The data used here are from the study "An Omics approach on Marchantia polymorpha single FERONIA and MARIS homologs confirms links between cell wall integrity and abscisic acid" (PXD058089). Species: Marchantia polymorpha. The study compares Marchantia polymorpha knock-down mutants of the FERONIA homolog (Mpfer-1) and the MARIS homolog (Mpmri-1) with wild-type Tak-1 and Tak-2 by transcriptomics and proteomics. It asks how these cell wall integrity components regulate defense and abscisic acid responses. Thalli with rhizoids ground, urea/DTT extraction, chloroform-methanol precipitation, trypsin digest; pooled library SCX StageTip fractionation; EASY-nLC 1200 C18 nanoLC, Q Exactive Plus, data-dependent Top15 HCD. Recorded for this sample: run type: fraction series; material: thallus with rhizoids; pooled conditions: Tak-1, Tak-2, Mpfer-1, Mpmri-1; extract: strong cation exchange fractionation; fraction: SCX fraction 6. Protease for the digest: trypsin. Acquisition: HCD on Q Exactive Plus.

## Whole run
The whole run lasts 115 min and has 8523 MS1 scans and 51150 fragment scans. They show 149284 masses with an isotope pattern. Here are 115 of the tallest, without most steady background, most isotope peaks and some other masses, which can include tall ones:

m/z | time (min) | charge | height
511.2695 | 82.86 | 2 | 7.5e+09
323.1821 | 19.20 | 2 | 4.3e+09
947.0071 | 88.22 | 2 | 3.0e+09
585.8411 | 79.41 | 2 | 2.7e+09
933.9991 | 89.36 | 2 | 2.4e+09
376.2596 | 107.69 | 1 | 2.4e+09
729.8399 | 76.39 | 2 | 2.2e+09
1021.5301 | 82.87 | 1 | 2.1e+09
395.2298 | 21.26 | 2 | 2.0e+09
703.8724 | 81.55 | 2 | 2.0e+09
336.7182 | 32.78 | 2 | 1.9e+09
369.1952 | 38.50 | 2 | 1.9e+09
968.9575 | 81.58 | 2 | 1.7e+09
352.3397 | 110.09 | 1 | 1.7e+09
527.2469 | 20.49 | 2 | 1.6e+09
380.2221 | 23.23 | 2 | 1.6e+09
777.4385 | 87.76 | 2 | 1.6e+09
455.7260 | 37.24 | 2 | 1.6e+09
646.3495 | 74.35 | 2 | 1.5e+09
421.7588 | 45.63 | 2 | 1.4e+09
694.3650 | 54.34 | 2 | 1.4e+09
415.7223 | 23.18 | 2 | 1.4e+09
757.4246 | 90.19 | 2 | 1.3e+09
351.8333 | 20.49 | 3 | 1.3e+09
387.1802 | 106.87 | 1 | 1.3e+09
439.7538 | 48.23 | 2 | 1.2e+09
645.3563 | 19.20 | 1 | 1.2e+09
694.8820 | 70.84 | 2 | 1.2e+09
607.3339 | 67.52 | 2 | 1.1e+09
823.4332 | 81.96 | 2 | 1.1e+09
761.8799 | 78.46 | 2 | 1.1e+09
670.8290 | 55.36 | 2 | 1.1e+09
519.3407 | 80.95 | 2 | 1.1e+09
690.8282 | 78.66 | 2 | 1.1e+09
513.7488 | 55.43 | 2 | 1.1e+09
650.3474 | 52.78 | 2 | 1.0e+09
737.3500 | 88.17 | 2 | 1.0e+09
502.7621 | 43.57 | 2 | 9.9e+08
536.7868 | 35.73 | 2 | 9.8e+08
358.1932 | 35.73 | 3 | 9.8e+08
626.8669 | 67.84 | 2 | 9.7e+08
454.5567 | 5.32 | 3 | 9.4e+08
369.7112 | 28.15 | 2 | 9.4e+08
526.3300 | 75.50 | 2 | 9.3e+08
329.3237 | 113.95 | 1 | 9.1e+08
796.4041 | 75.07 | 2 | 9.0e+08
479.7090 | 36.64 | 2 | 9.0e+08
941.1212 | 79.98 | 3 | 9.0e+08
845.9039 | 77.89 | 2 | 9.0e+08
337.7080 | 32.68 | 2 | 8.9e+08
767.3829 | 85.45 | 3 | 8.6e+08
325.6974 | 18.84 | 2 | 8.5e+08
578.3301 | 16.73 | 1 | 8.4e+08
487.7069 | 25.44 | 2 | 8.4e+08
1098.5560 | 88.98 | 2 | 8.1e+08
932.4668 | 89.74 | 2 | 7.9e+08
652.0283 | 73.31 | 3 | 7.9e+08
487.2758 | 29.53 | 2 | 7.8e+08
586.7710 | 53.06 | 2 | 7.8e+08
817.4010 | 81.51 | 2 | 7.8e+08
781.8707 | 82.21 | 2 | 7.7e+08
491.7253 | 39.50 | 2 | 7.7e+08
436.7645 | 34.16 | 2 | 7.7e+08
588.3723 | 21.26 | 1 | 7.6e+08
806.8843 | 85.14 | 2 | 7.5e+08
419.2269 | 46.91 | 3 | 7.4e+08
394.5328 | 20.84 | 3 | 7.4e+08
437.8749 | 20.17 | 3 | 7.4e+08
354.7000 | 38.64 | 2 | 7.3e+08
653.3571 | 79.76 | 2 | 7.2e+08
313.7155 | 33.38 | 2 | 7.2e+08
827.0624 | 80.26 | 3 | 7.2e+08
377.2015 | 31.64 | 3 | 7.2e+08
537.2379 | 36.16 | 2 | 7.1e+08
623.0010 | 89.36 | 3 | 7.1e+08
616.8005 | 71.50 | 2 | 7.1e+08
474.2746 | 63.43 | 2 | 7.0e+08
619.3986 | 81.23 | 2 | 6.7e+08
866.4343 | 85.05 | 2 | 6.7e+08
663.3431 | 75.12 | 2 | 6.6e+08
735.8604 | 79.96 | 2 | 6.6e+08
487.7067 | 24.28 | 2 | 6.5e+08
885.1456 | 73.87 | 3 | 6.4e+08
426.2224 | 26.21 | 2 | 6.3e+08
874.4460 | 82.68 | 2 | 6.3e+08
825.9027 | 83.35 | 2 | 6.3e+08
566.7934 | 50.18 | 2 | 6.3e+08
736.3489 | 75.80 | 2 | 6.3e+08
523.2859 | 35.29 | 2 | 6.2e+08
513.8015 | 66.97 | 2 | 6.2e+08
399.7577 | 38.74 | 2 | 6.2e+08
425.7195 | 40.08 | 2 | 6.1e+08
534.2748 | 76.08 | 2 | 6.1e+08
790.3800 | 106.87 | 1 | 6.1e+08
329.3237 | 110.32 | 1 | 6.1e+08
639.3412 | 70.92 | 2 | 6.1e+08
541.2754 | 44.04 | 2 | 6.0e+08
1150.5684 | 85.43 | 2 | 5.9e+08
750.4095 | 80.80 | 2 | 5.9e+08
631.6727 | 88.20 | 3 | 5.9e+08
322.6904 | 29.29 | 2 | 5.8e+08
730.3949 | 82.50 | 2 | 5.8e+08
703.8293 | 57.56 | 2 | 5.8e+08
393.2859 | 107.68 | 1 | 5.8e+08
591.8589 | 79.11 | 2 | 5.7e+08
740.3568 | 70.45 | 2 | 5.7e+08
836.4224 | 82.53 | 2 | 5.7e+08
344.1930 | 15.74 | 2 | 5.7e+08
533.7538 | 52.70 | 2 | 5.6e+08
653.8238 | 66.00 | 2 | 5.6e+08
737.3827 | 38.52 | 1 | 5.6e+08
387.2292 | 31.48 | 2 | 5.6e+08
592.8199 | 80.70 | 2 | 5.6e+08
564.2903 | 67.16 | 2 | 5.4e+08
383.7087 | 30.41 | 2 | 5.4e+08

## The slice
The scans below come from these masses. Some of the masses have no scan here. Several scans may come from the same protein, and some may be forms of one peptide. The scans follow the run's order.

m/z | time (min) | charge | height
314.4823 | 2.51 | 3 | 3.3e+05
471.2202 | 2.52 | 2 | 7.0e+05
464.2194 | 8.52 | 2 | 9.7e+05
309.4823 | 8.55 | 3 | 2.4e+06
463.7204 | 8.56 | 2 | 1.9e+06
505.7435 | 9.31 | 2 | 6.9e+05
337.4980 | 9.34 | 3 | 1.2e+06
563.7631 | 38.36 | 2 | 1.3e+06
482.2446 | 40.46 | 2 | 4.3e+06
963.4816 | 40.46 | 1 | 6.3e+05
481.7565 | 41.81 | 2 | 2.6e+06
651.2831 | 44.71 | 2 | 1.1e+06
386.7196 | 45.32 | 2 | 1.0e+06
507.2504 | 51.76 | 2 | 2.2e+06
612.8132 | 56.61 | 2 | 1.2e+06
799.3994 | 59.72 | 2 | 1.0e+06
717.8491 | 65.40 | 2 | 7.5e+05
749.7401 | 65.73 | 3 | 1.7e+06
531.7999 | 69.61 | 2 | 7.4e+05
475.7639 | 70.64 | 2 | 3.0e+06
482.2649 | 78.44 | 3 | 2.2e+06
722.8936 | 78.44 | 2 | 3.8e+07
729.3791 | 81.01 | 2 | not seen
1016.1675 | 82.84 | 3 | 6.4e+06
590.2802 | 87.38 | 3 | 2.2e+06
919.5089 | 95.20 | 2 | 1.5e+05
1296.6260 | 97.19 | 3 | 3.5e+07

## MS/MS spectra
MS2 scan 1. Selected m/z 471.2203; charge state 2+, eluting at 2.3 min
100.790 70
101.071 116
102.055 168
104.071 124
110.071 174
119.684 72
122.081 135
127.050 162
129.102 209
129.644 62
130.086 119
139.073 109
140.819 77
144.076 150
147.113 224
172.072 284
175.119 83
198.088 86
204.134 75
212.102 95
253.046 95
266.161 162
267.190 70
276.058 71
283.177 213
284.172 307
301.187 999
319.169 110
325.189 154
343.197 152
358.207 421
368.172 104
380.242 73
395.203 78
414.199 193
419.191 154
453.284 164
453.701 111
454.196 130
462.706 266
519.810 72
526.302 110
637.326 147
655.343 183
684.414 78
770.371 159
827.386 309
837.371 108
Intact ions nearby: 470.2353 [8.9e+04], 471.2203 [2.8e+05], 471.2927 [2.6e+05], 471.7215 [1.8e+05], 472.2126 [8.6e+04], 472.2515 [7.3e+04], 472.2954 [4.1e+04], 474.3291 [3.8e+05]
Matched peaks:
102.06: imm(E)
110.07: imm(H)
129.10: y1-H2O
130.09: y1-NH3
144.08: a2
147.11: y1
172.07: b2
266.16: y2-H2O
284.17: y2
319.17: y5-H2O++
395.20: y3-H2O
414.20: y7++
462.71: precursor-NH3++
526.30: y4
637.33: y5-H2O
655.34: y5
770.37: y6
827.39: y7
Peptide: NGDELEHK (secure)
Source protein: DOG1 domain-containing protein (AXG93_4129s1010, A0A176VE34)

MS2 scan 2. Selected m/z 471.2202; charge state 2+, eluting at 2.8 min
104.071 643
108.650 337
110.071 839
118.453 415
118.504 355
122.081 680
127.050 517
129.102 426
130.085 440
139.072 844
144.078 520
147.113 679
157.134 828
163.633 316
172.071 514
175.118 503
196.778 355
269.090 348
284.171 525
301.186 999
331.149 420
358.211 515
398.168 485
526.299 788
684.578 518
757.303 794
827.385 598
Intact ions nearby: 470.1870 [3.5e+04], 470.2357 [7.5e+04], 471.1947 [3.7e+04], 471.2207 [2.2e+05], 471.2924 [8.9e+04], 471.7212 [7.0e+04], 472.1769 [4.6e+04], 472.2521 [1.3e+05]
The same precursor as scan 1. The peaks in common include that scan's b2, y1, y2, y4 and y7.
Matched peaks:
110.07: imm(H)
129.10: y1-H2O
130.09: y1-NH3
144.08: a2
147.11: y1
172.07: b2
269.09: b3-H2O
284.17: y2
398.17: b7++
526.30: y4
827.39: y7
Peptide: NGDELEHK (secure)
Source protein: DOG1 domain-containing protein (AXG93_4129s1010, A0A176VE34)

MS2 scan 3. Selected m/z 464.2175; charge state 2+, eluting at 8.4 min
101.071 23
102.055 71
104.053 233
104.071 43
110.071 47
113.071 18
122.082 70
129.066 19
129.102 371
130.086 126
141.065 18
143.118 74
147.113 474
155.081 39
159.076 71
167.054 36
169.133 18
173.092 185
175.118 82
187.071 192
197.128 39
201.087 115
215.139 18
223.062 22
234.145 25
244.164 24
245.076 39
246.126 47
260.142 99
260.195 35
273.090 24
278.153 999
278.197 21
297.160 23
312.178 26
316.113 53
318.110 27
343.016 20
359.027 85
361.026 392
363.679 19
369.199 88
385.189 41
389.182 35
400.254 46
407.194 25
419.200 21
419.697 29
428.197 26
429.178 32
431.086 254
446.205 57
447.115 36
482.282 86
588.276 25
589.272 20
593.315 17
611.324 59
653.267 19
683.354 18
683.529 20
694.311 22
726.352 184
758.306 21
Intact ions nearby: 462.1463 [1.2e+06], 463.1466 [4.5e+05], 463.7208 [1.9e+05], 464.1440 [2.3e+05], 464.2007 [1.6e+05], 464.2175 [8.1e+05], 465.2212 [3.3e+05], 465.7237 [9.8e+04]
Matched peaks:
102.06: imm(E)
110.07: imm(H)
173.09: a2
175.12: y1
201.09: b2
297.16: y5-H2O++
312.18: y2
316.11: b3
363.68: y6++
369.20: y3
419.20: y7-H2O++
419.70: y7-H2O++ isotope
428.20: y7++
482.28: y4
593.32: y5-H2O
611.32: y5
726.35: y6
Peptide: AEDELGHR via the M+1 peak (probable)
Source protein: DOG1 domain-containing protein (AXG93_4129s1010, A0A176VE34)

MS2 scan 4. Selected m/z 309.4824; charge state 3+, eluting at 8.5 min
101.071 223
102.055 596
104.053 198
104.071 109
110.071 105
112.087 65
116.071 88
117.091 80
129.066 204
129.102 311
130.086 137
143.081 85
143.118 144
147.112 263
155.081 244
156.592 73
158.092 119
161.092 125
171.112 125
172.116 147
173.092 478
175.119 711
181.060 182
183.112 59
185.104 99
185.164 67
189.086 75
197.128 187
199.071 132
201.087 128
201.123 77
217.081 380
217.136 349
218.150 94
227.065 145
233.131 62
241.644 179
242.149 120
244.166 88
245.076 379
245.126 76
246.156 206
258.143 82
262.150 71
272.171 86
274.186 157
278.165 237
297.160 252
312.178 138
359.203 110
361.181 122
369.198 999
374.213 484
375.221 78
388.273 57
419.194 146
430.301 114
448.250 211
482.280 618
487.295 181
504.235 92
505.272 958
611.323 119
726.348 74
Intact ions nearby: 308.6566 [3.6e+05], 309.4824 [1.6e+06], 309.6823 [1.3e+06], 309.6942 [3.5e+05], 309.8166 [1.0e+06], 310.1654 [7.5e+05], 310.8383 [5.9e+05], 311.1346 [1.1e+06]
Matched peaks:
102.06: imm(E)
110.07: imm(H)
112.09: imm(R-NH3)
156.59: y2++
158.09: y1-NH3
173.09: a2
175.12: y1
185.10: y3++
201.09: b2
233.13: y4-NH3++
241.64: y4++
297.16: y5-H2O++
312.18: y2
369.20: y3
419.19: y7-H2O++
482.28: y4
611.32: y5
726.35: y6
Peptide: AEDELGHR (secure)
Source protein: DOG1 domain-containing protein (AXG93_4129s1010, A0A176VE34)

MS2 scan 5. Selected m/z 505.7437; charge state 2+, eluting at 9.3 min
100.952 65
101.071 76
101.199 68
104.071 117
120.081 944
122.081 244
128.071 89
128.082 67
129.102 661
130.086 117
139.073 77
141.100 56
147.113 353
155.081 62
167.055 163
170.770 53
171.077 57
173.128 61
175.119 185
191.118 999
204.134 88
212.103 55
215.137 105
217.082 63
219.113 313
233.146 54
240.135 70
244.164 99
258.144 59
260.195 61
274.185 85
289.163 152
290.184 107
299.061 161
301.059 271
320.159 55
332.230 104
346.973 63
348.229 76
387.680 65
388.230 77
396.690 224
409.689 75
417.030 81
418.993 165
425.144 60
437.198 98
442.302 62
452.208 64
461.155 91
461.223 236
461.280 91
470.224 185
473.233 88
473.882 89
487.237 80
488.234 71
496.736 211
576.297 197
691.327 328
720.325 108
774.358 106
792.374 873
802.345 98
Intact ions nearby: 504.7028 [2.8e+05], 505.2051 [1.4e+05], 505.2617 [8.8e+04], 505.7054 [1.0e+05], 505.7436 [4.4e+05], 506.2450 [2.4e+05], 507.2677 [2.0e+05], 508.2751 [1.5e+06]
Matched peaks:
120.08: imm(F)
129.10: y1-H2O
130.09: y1-NH3
147.11: y1
191.12: a2
204.13: y2
217.08: internal TD
219.11: b2
240.14: internal EK-H2O
258.14: internal EK
320.16: b3
332.23: y3
387.68: y7-H2O++
396.69: y7++
461.16: internal TDDE
461.22: y8-H2O++
470.22: y8++
496.74: precursor-H2O++
576.30: y5
691.33: y6
774.36: y7-H2O
792.37: y7
Peptide: AFTDDEKGK (secure)
Source protein: Chromo domain-containing protein (AXG93_412s1040, A0A176VQH2)

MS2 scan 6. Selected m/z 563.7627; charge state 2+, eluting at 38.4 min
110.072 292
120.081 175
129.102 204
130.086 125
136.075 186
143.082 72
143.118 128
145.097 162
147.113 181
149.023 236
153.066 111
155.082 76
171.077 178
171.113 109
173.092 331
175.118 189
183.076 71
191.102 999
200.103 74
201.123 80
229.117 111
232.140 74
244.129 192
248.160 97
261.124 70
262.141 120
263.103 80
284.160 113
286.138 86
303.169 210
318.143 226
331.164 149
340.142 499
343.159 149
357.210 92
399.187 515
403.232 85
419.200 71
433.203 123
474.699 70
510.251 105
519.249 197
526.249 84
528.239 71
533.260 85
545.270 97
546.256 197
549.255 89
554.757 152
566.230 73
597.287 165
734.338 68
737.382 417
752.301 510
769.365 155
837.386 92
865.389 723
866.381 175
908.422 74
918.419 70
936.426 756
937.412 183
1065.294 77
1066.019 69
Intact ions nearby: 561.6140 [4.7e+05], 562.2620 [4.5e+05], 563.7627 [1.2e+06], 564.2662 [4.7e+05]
Matched peaks: no ion series assigned
Peptide: no confident match

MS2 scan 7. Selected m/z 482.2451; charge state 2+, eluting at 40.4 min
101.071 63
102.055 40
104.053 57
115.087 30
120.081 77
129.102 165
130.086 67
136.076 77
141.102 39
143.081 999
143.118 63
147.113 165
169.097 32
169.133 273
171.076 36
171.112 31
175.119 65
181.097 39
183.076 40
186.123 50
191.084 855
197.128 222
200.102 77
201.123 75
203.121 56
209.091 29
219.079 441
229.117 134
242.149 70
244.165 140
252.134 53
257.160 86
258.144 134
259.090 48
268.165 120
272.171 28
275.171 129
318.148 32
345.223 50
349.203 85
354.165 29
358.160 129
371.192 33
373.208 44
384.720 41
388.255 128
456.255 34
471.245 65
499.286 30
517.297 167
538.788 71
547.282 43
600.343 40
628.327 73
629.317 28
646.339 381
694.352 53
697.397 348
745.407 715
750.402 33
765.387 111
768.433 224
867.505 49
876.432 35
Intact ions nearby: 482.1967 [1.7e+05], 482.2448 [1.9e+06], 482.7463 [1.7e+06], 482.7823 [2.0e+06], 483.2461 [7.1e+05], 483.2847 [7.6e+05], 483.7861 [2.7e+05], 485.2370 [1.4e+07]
Matched peaks:
101.07: imm(Q)
102.06: imm(E)
104.05: imm(M)
129.10: y1-H2O
130.09: y1-NH3
147.11: y1
191.08: a2
201.12: internal VE-CO
219.08: b2
229.12: internal VE
242.15: internal LQ
257.16: y2-H2O
258.14: y2-NH3
259.09: internal EE
275.17: y2
318.15: b3
358.16: internal VEE
371.19: internal ELQ
373.21: y6++
388.26: y3
471.25: internal VEEL
499.29: y4-H2O
517.30: y4
628.33: y5-H2O
629.32: y5-NH3
646.34: y5
745.41: y6
Peptide: SMVEELQK (secure)
Source protein: AB hydrolase-1 domain-containing protein (Mp_3g14960, A0AAF6B0X9)

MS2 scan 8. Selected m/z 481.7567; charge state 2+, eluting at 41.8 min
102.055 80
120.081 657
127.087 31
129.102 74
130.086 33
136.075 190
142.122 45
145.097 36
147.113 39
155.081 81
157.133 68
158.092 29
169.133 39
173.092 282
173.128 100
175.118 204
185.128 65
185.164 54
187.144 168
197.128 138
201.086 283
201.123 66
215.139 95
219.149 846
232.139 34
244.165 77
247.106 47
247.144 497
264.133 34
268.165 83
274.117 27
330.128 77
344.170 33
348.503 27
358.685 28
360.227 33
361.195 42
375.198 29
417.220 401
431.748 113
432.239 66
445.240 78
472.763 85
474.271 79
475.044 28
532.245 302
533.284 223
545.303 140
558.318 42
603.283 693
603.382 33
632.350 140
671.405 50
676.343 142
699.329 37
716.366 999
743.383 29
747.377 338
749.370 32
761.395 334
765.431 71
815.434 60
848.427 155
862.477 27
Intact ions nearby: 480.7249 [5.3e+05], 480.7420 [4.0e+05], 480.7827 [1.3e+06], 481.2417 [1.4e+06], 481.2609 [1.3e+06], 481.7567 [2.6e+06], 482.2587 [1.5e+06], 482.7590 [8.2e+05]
Matched peaks:
120.08: imm(F)
157.13: internal IA-CO
158.09: y1-NH3
175.12: y1
185.13: internal IA
219.15: a2
232.14: y2
247.14: b2
358.69: y7++
360.23: b3
417.22: y4
532.25: y5
603.28: y6
716.37: y7
815.43: y8
Peptide: FVIADGQGR (secure)
Source protein: Tubby C-terminal domain-containing protein (AXG93_3217s1870, A0A176VWI5)

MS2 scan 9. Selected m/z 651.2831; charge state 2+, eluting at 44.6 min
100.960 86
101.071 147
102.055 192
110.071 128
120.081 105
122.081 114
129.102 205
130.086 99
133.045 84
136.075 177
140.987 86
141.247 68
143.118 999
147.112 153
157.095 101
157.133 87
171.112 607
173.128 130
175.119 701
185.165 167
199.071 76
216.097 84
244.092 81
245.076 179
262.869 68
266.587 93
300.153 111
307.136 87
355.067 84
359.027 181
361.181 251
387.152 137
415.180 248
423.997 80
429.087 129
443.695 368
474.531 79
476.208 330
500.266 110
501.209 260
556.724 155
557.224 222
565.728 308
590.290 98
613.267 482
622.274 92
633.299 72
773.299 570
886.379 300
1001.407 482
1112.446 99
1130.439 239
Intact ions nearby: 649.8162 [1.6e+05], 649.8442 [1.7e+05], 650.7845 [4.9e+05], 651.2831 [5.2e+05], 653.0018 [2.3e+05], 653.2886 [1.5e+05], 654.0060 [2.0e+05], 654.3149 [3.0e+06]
Matched peaks:
102.06: imm(E)
110.07: imm(H)
143.12: a2
171.11: b2
175.12: y1
245.08: internal ED
300.15: b3
307.14: y5++
361.18: y3
387.15: y6++
415.18: b4
443.70: y7++
476.21: y4
501.21: y8++
556.72: y9-H2O++
557.22: y9-H2O++ isotope
565.73: y9++
613.27: y5
622.27: y10++
773.30: y6
886.38: y7
1001.41: y8
1112.45: y9-H2O
1130.44: y9
Peptide: GLEDLC(+57.02)HDADR via the M+1 peak (secure)
Source protein: DOG1 domain-containing protein (AXG93_4129s1010, A0A176VE34)

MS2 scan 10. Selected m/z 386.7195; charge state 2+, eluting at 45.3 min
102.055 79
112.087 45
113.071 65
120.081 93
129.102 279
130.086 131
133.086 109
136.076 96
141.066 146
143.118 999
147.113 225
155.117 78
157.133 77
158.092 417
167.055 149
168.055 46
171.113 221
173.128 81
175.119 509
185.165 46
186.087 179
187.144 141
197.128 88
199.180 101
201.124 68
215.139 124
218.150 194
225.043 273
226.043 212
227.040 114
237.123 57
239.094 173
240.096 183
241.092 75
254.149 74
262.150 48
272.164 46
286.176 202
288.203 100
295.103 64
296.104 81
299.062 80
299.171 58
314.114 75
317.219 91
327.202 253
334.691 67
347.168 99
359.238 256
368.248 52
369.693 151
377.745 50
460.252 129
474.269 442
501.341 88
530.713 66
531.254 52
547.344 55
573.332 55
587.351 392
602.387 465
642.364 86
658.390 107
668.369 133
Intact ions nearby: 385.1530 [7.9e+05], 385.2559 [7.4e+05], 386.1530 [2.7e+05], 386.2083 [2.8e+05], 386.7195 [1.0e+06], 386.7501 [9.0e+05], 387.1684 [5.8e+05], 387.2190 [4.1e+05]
Matched peaks:
112.09: imm(R-NH3)
158.09: a2
175.12: y1
186.09: b2
288.20: y2
299.17: b3
359.24: y3
474.27: y4
587.35: y5
658.39: y6
Peptide: NALDALR (probable)
Source protein: Uncharacterized protein (AXG93_1862s1360, A0A176W7V3)

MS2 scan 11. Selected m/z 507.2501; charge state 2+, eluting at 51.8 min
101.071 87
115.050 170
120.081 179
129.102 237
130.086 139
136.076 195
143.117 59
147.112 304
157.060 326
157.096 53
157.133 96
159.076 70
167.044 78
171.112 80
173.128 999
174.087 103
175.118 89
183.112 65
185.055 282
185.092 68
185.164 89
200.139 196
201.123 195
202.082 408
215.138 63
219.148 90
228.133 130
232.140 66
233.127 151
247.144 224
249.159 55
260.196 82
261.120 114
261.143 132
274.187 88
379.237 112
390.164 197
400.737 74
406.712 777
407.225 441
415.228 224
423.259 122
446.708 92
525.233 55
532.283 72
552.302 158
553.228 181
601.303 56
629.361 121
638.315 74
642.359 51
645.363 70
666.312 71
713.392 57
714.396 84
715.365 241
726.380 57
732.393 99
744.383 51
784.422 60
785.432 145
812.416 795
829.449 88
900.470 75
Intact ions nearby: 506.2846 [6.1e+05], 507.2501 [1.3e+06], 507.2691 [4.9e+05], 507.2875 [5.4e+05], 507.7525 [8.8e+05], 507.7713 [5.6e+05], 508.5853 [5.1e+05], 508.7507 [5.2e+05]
Matched peaks:
129.10: y1-H2O
130.09: y1-NH3
136.08: imm(Y)
147.11: y1
174.09: a2
185.06: b2-NH3
202.08: b2
260.20: y2
390.16: internal PYE
406.71: y6++
423.26: y3
552.30: y4
553.23: internal PYEY
666.31: internal PYEYL
715.37: y5
812.42: y6
Peptide: SNPYEYLK (secure)
Source protein: Conserved oligomeric Golgi complex subunit 8 (AXG93_4413s1060, A0A176W1I7)

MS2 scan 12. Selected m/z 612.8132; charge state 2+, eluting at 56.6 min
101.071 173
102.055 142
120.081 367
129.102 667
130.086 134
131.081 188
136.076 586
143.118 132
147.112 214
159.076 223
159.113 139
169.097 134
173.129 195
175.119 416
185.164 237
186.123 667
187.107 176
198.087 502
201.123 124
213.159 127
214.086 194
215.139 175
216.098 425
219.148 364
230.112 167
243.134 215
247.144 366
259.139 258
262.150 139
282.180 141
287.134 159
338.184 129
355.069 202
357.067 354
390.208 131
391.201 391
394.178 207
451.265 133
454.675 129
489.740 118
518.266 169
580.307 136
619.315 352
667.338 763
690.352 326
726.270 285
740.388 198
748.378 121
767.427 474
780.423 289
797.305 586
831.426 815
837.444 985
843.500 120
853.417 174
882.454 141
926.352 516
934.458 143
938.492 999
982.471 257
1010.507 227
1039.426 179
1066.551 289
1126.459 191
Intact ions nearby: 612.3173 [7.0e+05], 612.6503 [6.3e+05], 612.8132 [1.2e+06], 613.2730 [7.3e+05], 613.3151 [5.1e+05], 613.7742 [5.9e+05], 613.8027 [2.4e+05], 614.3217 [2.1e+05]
Matched peaks:
102.06: imm(E)
131.08: a2
136.08: imm(Y)
159.08: b2
175.12: y1
198.09: b3-H2O
216.10: b3
230.11: internal GAT
259.14: a4
287.13: b4
338.18: y2
451.27: y3
580.31: y4
667.34: y5
780.42: y6
837.44: y7
938.49: y8
1066.55: y10
Peptide: ASGATGLSEIYR (secure)
Source protein: J domain-containing protein (AXG93_4101s1200, A0A176VC91)

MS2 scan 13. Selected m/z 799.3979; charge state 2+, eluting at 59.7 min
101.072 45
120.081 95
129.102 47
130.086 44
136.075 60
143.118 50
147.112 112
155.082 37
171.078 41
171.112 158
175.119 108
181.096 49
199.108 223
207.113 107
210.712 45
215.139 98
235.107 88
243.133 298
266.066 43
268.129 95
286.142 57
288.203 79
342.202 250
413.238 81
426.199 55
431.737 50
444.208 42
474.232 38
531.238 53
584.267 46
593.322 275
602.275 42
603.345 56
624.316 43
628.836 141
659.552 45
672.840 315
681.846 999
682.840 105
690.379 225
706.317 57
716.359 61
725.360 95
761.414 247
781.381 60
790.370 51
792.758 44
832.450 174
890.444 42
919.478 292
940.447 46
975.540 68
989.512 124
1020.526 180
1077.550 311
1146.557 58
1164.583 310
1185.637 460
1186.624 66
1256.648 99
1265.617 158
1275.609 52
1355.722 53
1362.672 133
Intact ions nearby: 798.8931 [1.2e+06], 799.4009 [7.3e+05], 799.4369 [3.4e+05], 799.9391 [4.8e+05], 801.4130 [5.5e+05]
Matched peaks:
120.08: imm(F)
171.11: internal PT-CO
175.12: y1
181.10: internal PT-H2O
199.11: internal PT
207.11: a2
235.11: b2
268.13: internal SPT-H2O
286.14: internal SPT
288.20: y2
342.20: internal EVL
444.21: internal PTSGT
531.24: internal PTSGTS
603.35: y5
624.32: y13-H2O++
672.84: y14-H2O++
681.85: y14++
690.38: y6
716.36: y15-H2O++
725.36: y15++
761.41: y7
832.45: y8
919.48: y9
1020.53: y10
1077.55: y11
1164.58: y12
1265.62: y13
1362.67: y14
Peptide: FSPTSGTSAASSEVLR via the M+1 peak (secure)
Source protein: Beta-amylase (Mp_4g04500, A0AAF6B6C2)

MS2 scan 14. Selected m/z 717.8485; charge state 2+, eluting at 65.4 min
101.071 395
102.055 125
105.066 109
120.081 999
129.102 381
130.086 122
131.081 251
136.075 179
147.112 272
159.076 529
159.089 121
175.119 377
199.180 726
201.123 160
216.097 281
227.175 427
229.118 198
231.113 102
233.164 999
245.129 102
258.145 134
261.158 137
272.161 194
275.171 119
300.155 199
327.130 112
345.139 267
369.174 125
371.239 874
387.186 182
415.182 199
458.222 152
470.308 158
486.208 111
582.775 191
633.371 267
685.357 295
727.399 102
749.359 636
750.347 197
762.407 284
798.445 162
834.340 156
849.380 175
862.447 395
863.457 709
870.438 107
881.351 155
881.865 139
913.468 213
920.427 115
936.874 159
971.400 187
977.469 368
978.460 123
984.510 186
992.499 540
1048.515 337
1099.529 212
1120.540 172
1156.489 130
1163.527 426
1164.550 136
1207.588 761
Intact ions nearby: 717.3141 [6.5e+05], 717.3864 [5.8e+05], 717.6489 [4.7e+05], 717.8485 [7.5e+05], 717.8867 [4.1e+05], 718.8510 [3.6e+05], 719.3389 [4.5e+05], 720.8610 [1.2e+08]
Matched peaks:
101.07: imm(Q)
102.06: imm(E)
131.08: a2
159.08: b2
175.12: y1
272.16: b3
300.16: internal ALD
369.17: b4-H2O
387.19: b4
415.18: internal LDAD
458.22: b5
685.36: y6-CH4SO
749.36: y6
798.45: y7-CH4SO
862.45: y7
913.47: y8-CH4SO
977.47: y8
984.51: y9-CH4SO
1048.52: y9
1099.53: y10-CH4SO
1163.53: y10
Peptide: SALDADLGEM(+15.99)QLR (secure)
Source protein: DOG1 domain-containing protein (AXG93_4129s1010, A0A176VE34)

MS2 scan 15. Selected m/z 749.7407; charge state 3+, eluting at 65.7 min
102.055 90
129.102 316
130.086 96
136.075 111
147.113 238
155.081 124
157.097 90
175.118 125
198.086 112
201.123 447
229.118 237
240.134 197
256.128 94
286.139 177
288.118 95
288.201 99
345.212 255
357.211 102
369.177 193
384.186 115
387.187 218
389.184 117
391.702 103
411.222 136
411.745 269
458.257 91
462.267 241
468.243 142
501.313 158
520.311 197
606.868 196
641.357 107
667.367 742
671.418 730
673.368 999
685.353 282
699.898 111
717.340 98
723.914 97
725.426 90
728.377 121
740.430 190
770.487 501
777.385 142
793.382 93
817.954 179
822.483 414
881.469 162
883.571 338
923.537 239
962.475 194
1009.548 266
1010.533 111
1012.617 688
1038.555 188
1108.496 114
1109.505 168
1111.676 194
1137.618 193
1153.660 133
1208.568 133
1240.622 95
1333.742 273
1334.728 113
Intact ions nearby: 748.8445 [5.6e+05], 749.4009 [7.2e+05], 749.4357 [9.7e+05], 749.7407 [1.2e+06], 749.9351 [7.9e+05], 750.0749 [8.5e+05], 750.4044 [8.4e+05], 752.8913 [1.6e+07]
Matched peaks:
102.06: imm(E)
129.10: y1-H2O
130.09: y1-NH3
147.11: y1
201.12: a2
229.12: b2
256.13: internal PGT
357.21: y3-H2O
384.19: internal PGTQ
411.22: internal PVVD
411.75: y7++
462.27: y8++
667.37: y12++
673.37: y19+++
723.91: y13++
725.43: y6
817.95: y15++
822.48: y7
923.54: y8
1009.55: y19++
1038.56: y9
1137.62: y10
1333.74: y12
Peptide: VEPGTQSTLPVVDTPPRPVEK via the M+1 peak (secure)
Source protein: Uncharacterized protein (AXG93_1862s1360, A0A176W7V3)

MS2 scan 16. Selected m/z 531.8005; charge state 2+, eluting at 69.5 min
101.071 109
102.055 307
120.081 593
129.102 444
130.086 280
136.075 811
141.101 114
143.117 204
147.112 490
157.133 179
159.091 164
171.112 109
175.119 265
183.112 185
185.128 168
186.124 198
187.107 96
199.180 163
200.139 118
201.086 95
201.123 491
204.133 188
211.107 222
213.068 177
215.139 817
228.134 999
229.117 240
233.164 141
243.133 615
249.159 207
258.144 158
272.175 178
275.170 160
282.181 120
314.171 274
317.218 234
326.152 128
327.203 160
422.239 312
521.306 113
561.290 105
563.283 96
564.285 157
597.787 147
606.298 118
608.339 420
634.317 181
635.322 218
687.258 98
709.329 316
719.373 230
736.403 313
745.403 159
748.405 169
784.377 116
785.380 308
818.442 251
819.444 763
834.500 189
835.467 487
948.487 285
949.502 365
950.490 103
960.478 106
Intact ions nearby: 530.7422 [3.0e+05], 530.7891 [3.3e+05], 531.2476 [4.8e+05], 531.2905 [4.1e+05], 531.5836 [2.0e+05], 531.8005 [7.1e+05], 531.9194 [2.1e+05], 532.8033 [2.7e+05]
Matched peaks:
101.07: imm(Q)
120.08: imm(F)
129.10: y1-H2O
130.09: y1-NH3
147.11: y1
186.12: y2-H2O
187.11: y2-NH3
200.14: a2
204.13: y2
211.11: b2-NH3
228.13: b2
258.14: y3-NH3
275.17: y3
327.20: b3
422.24: y4
521.31: y5
608.34: y6
719.37: y7-NH3
736.40: y7
818.44: y8-NH3
835.47: y8
949.50: y9
Peptide: INVQSVFAGK (secure)
Source protein: Tubby C-terminal domain-containing protein (AXG93_3217s1870, A0A176VWI5)

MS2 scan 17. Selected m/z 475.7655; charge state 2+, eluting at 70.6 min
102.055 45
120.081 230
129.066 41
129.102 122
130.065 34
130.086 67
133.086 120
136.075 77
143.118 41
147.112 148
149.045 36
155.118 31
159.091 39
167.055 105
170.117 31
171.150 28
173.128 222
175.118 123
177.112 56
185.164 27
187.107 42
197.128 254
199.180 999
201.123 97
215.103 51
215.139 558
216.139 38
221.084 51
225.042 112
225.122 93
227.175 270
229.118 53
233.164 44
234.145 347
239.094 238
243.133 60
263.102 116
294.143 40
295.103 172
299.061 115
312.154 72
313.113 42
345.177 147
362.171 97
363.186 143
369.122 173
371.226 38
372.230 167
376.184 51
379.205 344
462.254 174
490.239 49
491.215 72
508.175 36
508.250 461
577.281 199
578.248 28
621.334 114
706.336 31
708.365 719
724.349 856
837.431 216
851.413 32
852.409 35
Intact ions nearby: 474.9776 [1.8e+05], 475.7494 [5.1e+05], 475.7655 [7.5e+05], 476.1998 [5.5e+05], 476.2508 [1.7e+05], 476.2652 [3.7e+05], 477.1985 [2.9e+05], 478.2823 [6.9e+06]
Matched peaks:
102.06: imm(E)
120.08: imm(F)
129.10: y1-H2O
130.09: y1-NH3
147.11: y1
199.18: a2
227.18: b2
234.15: y2
345.18: y3-H2O
362.17: internal FDV
363.19: y3
376.18: internal LFD
462.25: y4
491.22: internal FDVE
577.28: y5
706.34: y6-H2O
724.35: y6
837.43: y7
Peptide: LLFDVESK (secure)
Source protein: Tubby C-terminal domain-containing protein (AXG93_3217s1870, A0A176VWI5)

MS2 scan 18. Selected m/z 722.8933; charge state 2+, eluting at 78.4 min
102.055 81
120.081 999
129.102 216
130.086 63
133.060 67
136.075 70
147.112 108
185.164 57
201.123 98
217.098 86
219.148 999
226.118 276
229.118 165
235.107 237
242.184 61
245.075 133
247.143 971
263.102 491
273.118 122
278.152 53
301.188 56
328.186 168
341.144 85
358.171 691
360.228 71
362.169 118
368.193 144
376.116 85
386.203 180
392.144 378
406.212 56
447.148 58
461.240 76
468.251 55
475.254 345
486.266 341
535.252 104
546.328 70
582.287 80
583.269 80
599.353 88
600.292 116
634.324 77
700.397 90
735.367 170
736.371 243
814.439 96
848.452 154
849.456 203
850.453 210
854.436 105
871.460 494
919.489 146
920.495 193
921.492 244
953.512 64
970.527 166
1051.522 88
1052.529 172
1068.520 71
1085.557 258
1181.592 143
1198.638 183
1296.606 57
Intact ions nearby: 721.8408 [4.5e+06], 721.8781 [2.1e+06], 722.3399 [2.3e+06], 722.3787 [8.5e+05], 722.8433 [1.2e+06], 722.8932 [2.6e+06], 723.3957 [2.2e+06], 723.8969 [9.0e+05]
Matched peaks:
120.08: imm(F)
133.06: y1
201.12: internal ID-CO
219.15: a2
226.12: internal PQ
229.12: internal ID
242.18: internal LK
247.14: b2
273.12: internal GNT
328.19: internal VID
341.14: y3-NH3
358.17: y3
360.23: b3
386.20: internal GNTL
475.25: b4
486.27: y4
599.35: y5
700.40: y6
814.44: y7
854.44: y8-NH3
871.46: y8
970.53: y9
1068.52: y10-NH3
1085.56: y10
1198.64: y11
Peptide: FVIDVGNTLKPQN (secure)
Source protein: Enoyl reductase (ER) domain-containing protein (AXG93_4877s1060, A0A176WC89)

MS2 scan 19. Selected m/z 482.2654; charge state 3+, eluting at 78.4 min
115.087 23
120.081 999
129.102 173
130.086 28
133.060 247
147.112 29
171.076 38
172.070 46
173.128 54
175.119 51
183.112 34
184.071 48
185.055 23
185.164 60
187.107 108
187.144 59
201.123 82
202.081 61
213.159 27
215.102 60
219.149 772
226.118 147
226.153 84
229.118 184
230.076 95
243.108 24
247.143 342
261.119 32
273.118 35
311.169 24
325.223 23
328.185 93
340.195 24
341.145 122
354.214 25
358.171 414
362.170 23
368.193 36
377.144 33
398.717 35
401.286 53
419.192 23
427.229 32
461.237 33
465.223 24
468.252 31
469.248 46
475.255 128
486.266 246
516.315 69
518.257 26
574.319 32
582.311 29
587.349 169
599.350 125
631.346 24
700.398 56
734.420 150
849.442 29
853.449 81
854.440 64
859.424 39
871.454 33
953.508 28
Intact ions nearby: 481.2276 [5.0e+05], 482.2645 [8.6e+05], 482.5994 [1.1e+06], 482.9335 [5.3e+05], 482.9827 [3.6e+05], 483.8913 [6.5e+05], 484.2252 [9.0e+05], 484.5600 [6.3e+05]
Same neutral mass as scan 18, at another charge and at about the same time. Shared peaks include that scan's b2, b4, y1, y3, y4, y5, y6 and y8.
Matched peaks:
120.08: imm(F)
133.06: y1
172.07: internal GN
185.16: internal VI-CO
187.11: internal DV-CO
201.12: internal ID-CO
213.16: internal VI
215.10: internal DV
219.15: a2
226.12: internal PQ
226.15: internal KP
229.12: internal ID
243.11: y2-H2O
247.14: b2
261.12: y2
273.12: internal GNT
328.19: internal VID
341.15: y3-NH3
354.21: internal KPQ
358.17: y3
398.72: y7-H2O++
427.23: y8-H2O++
468.25: y4-H2O
475.26: b4
486.27: y4
574.32: b5
599.35: y5
631.35: b6
700.40: y6
853.45: y8-H2O
854.44: y8-NH3
871.45: y8
953.51: y9-NH3
Peptide: FVIDVGNTLKPQN (secure)
Source protein: Enoyl reductase (ER) domain-containing protein (AXG93_4877s1060, A0A176WC89)
Likely also present: NDFADLLR [z=2] - y1 175.12, b2 230.08, b3 377.14, y3 401.29, y4 516.32, y5 587.35, y6 734.42, y7 849.44

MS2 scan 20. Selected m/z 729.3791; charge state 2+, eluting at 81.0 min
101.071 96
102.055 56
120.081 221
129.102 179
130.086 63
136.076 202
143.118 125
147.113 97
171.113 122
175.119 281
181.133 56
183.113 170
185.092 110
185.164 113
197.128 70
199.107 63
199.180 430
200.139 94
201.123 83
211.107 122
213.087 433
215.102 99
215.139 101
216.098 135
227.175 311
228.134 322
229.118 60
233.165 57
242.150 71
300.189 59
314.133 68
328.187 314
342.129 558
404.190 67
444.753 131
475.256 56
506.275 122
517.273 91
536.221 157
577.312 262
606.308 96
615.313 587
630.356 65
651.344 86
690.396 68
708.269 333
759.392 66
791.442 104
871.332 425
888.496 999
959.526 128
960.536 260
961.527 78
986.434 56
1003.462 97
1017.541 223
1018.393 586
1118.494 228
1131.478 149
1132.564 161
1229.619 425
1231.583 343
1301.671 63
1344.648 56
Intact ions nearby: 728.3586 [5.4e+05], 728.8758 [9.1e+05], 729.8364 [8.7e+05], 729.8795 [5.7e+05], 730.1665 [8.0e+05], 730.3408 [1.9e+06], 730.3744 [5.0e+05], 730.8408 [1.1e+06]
Matched peaks:
102.06: imm(E)
175.12: y1
199.18: a2
227.18: b2
404.19: y3
517.27: y4
630.36: y5
759.39: y6
986.43: y8-NH3
1003.46: y8
1118.49: y9
1231.58: y10
1344.65: y11
Peptide: ILLDDEELLNDR (secure)
Source protein: TANGO6 HEAT repeat domain-containing protein (AXG93_2817s1400, A0A176W4E4)
Likely also present: LNPDEPTIASMLR [z=2] - b2 228.13, y4 506.28, y5 577.31, y6 690.40, y7 791.44, y8 888.50, y9 1017.54, y10 1132.56, y11 1229.62

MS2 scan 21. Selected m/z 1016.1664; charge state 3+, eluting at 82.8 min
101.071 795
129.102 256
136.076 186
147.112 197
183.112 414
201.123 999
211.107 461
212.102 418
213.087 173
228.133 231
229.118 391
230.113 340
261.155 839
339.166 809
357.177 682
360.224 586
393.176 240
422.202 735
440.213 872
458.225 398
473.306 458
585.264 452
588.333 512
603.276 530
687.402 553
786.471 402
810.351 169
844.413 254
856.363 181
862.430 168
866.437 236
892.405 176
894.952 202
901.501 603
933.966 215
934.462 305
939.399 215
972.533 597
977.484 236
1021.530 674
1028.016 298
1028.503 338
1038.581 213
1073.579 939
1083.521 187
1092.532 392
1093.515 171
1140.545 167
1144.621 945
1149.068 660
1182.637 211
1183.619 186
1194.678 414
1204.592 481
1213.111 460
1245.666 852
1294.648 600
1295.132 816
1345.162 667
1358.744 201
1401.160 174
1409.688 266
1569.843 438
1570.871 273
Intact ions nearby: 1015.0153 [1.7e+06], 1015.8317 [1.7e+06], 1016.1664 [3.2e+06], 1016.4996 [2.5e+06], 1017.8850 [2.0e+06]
Matched peaks:
101.07: imm(Q)
129.10: y1-H2O
136.08: imm(Y)
147.11: y1
201.12: a2
211.11: b2-H2O
212.10: internal PN
228.13: internal VQ
229.12: b2
230.11: internal QT
261.16: y2
339.17: b3-H2O
357.18: b3
360.22: y3
393.18: internal QTY
440.21: b4-H2O
458.23: b4
473.31: y4
588.33: y5
603.28: b5-H2O
687.40: y6
786.47: y7
844.41: b7-H2O
862.43: b7
892.41: b15-NH3++
901.50: y8
933.97: y17++
934.46: y17++ isotope
972.53: y9
977.48: y18++
1028.02: y19++
1073.58: y10
1083.52: y20-H2O++
1092.53: b9
1144.62: y11
1149.07: y21++
1204.59: y22-NH3++
1213.11: y22++
1245.67: y12
1294.65: y23++
1345.16: y24++
1358.74: y13
1569.84: y15
Peptide: EVQTYQLETSHC(+57.02)PNLTATADVVDIVNK via the M+1 peak (secure)
Source protein: AB hydrolase-1 domain-containing protein (Mp_3g14960, A0AAF6B0X9)

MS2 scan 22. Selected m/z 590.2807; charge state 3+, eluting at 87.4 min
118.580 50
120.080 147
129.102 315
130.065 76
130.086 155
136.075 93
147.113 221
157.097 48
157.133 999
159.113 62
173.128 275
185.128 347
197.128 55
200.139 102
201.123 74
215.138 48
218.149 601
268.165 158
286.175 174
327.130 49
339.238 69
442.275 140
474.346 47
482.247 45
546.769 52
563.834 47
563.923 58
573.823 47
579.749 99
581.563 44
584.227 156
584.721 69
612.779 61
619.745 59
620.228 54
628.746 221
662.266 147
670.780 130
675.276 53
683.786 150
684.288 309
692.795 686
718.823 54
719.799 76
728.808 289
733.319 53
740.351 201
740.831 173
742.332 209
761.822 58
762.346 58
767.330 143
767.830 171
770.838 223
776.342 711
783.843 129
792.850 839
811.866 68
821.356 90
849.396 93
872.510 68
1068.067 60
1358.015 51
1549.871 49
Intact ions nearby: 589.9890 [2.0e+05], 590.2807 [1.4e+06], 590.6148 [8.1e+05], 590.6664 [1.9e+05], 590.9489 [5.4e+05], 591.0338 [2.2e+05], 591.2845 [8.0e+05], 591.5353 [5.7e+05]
Matched peaks: no ion series assigned
Peptide: no confident match

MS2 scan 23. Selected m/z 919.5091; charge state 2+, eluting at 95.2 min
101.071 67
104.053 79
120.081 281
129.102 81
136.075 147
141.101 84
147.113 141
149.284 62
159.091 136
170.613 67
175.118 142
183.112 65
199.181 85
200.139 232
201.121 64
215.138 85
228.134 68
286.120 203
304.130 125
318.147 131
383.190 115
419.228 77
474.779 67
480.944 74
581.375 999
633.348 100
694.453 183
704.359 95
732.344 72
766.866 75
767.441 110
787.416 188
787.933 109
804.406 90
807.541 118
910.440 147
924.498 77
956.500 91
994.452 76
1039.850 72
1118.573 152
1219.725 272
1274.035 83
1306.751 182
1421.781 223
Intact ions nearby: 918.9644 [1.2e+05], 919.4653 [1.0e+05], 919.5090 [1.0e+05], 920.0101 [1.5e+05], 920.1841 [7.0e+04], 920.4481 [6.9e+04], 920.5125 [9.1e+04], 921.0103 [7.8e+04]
Matched peaks:
104.05: imm(M)
175.12: y1
286.12: b3-H2O
304.13: b3
581.38: y5
694.45: y6
807.54: y7
1219.73: y11
1306.75: y12
1421.78: y13
Peptide: MTALDSPSDLLLPPLVR (secure)
Source protein: Uncharacterized protein (AXG93_1862s1360, A0A176W7V3)

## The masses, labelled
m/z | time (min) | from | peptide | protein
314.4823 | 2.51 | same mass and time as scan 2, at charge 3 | NGDELEHK | DOG1 domain-containing protein (A0A176VE34)
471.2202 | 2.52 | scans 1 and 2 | NGDELEHK | DOG1 domain-containing protein (A0A176VE34)
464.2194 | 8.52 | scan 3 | AEDELGHR via the M+1 peak | DOG1 domain-containing protein (A0A176VE34)
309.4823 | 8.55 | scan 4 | AEDELGHR | DOG1 domain-containing protein (A0A176VE34)
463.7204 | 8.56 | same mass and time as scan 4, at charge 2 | AEDELGHR | DOG1 domain-containing protein (A0A176VE34)
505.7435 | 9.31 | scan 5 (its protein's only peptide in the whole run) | AFTDDEKGK | Chromo domain-containing protein (A0A176VQH2) (rests on one peptide)
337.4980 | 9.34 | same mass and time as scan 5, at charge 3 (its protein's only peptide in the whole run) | AFTDDEKGK | Chromo domain-containing protein (A0A176VQH2) (rests on one peptide)
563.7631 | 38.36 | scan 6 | unknown | -
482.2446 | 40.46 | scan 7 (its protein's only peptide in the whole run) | SMVEELQK | AB hydrolase-1 domain-containing protein (A0AAF6B0X9) (rests on one peptide)
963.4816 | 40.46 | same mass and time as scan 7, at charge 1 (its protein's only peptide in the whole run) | SMVEELQK | AB hydrolase-1 domain-containing protein (A0AAF6B0X9) (rests on one peptide)
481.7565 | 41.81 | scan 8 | FVIADGQGR | Tubby C-terminal domain-containing protein (A0A176VWI5)
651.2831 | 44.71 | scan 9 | GLEDLC(+57.02)HDADR via the M+1 peak | DOG1 domain-containing protein (A0A176VE34)
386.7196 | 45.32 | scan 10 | NALDALR | Uncharacterized protein (A0A176W7V3)
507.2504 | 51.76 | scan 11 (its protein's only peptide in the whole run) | SNPYEYLK | Conserved oligomeric Golgi complex subunit 8 (A0A176W1I7) (rests on one peptide)
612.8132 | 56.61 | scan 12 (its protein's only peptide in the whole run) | ASGATGLSEIYR | J domain-containing protein (A0A176VC91) (rests on one peptide)
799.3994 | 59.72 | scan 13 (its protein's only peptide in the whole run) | FSPTSGTSAASSEVLR via the M+1 peak | Beta-amylase (A0AAF6B6C2) (rests on one peptide)
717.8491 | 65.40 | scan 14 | SALDADLGEM(+15.99)QLR | DOG1 domain-containing protein (A0A176VE34)
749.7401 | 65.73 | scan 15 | VEPGTQSTLPVVDTPPRPVEK via the M+1 peak | Uncharacterized protein (A0A176W7V3)
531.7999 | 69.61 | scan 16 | INVQSVFAGK | Tubby C-terminal domain-containing protein (A0A176VWI5)
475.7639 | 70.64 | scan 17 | LLFDVESK | Tubby C-terminal domain-containing protein (A0A176VWI5)
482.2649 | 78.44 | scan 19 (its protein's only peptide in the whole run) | FVIDVGNTLKPQN | Enoyl reductase (ER) domain-containing protein (A0A176WC89) (rests on one peptide)
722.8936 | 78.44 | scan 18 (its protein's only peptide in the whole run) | FVIDVGNTLKPQN | Enoyl reductase (ER) domain-containing protein (A0A176WC89) (rests on one peptide)
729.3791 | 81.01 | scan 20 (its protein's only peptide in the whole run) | ILLDDEELLNDR | TANGO6 HEAT repeat domain-containing protein (A0A176W4E4) (rests on one peptide)
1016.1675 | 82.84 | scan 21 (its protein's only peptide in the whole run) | EVQTYQLETSHC(+57.02)PNLTATADVVDIVNK via the M+1 peak | AB hydrolase-1 domain-containing protein (A0AAF6B0X9) (rests on one peptide)
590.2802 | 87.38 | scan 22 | unknown | -
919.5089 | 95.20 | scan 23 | MTALDSPSDLLLPPLVR | Uncharacterized protein (A0A176W7V3)
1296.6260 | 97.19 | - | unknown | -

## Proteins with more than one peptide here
- Scans 1, 2, 3, 4, 9 and 14: 4 peptides of DOG1 domain-containing protein (AXG93_4129s1010, A0A176VE34). These scans cover residues 32-44, 145-152, 198-208 and 256-263 of its 309 residues.
- Scans 7 and 21: 2 peptides of AB hydrolase-1 domain-containing protein (Mp_3g14960, A0AAF6B0X9). These scans cover residues 217-224 and 228-254 of its 257 residues.
- Scans 8, 16 and 17: 3 peptides of Tubby C-terminal domain-containing protein (AXG93_3217s1870, A0A176VWI5). These scans cover residues 356-372 and 475-484 of its 519 residues.
- Scans 10, 15 and 23: 3 peptides of Uncharacterized protein (AXG93_1862s1360, A0A176W7V3). These scans cover residues 264-270, 426-446 and 545-561 of its 599 residues.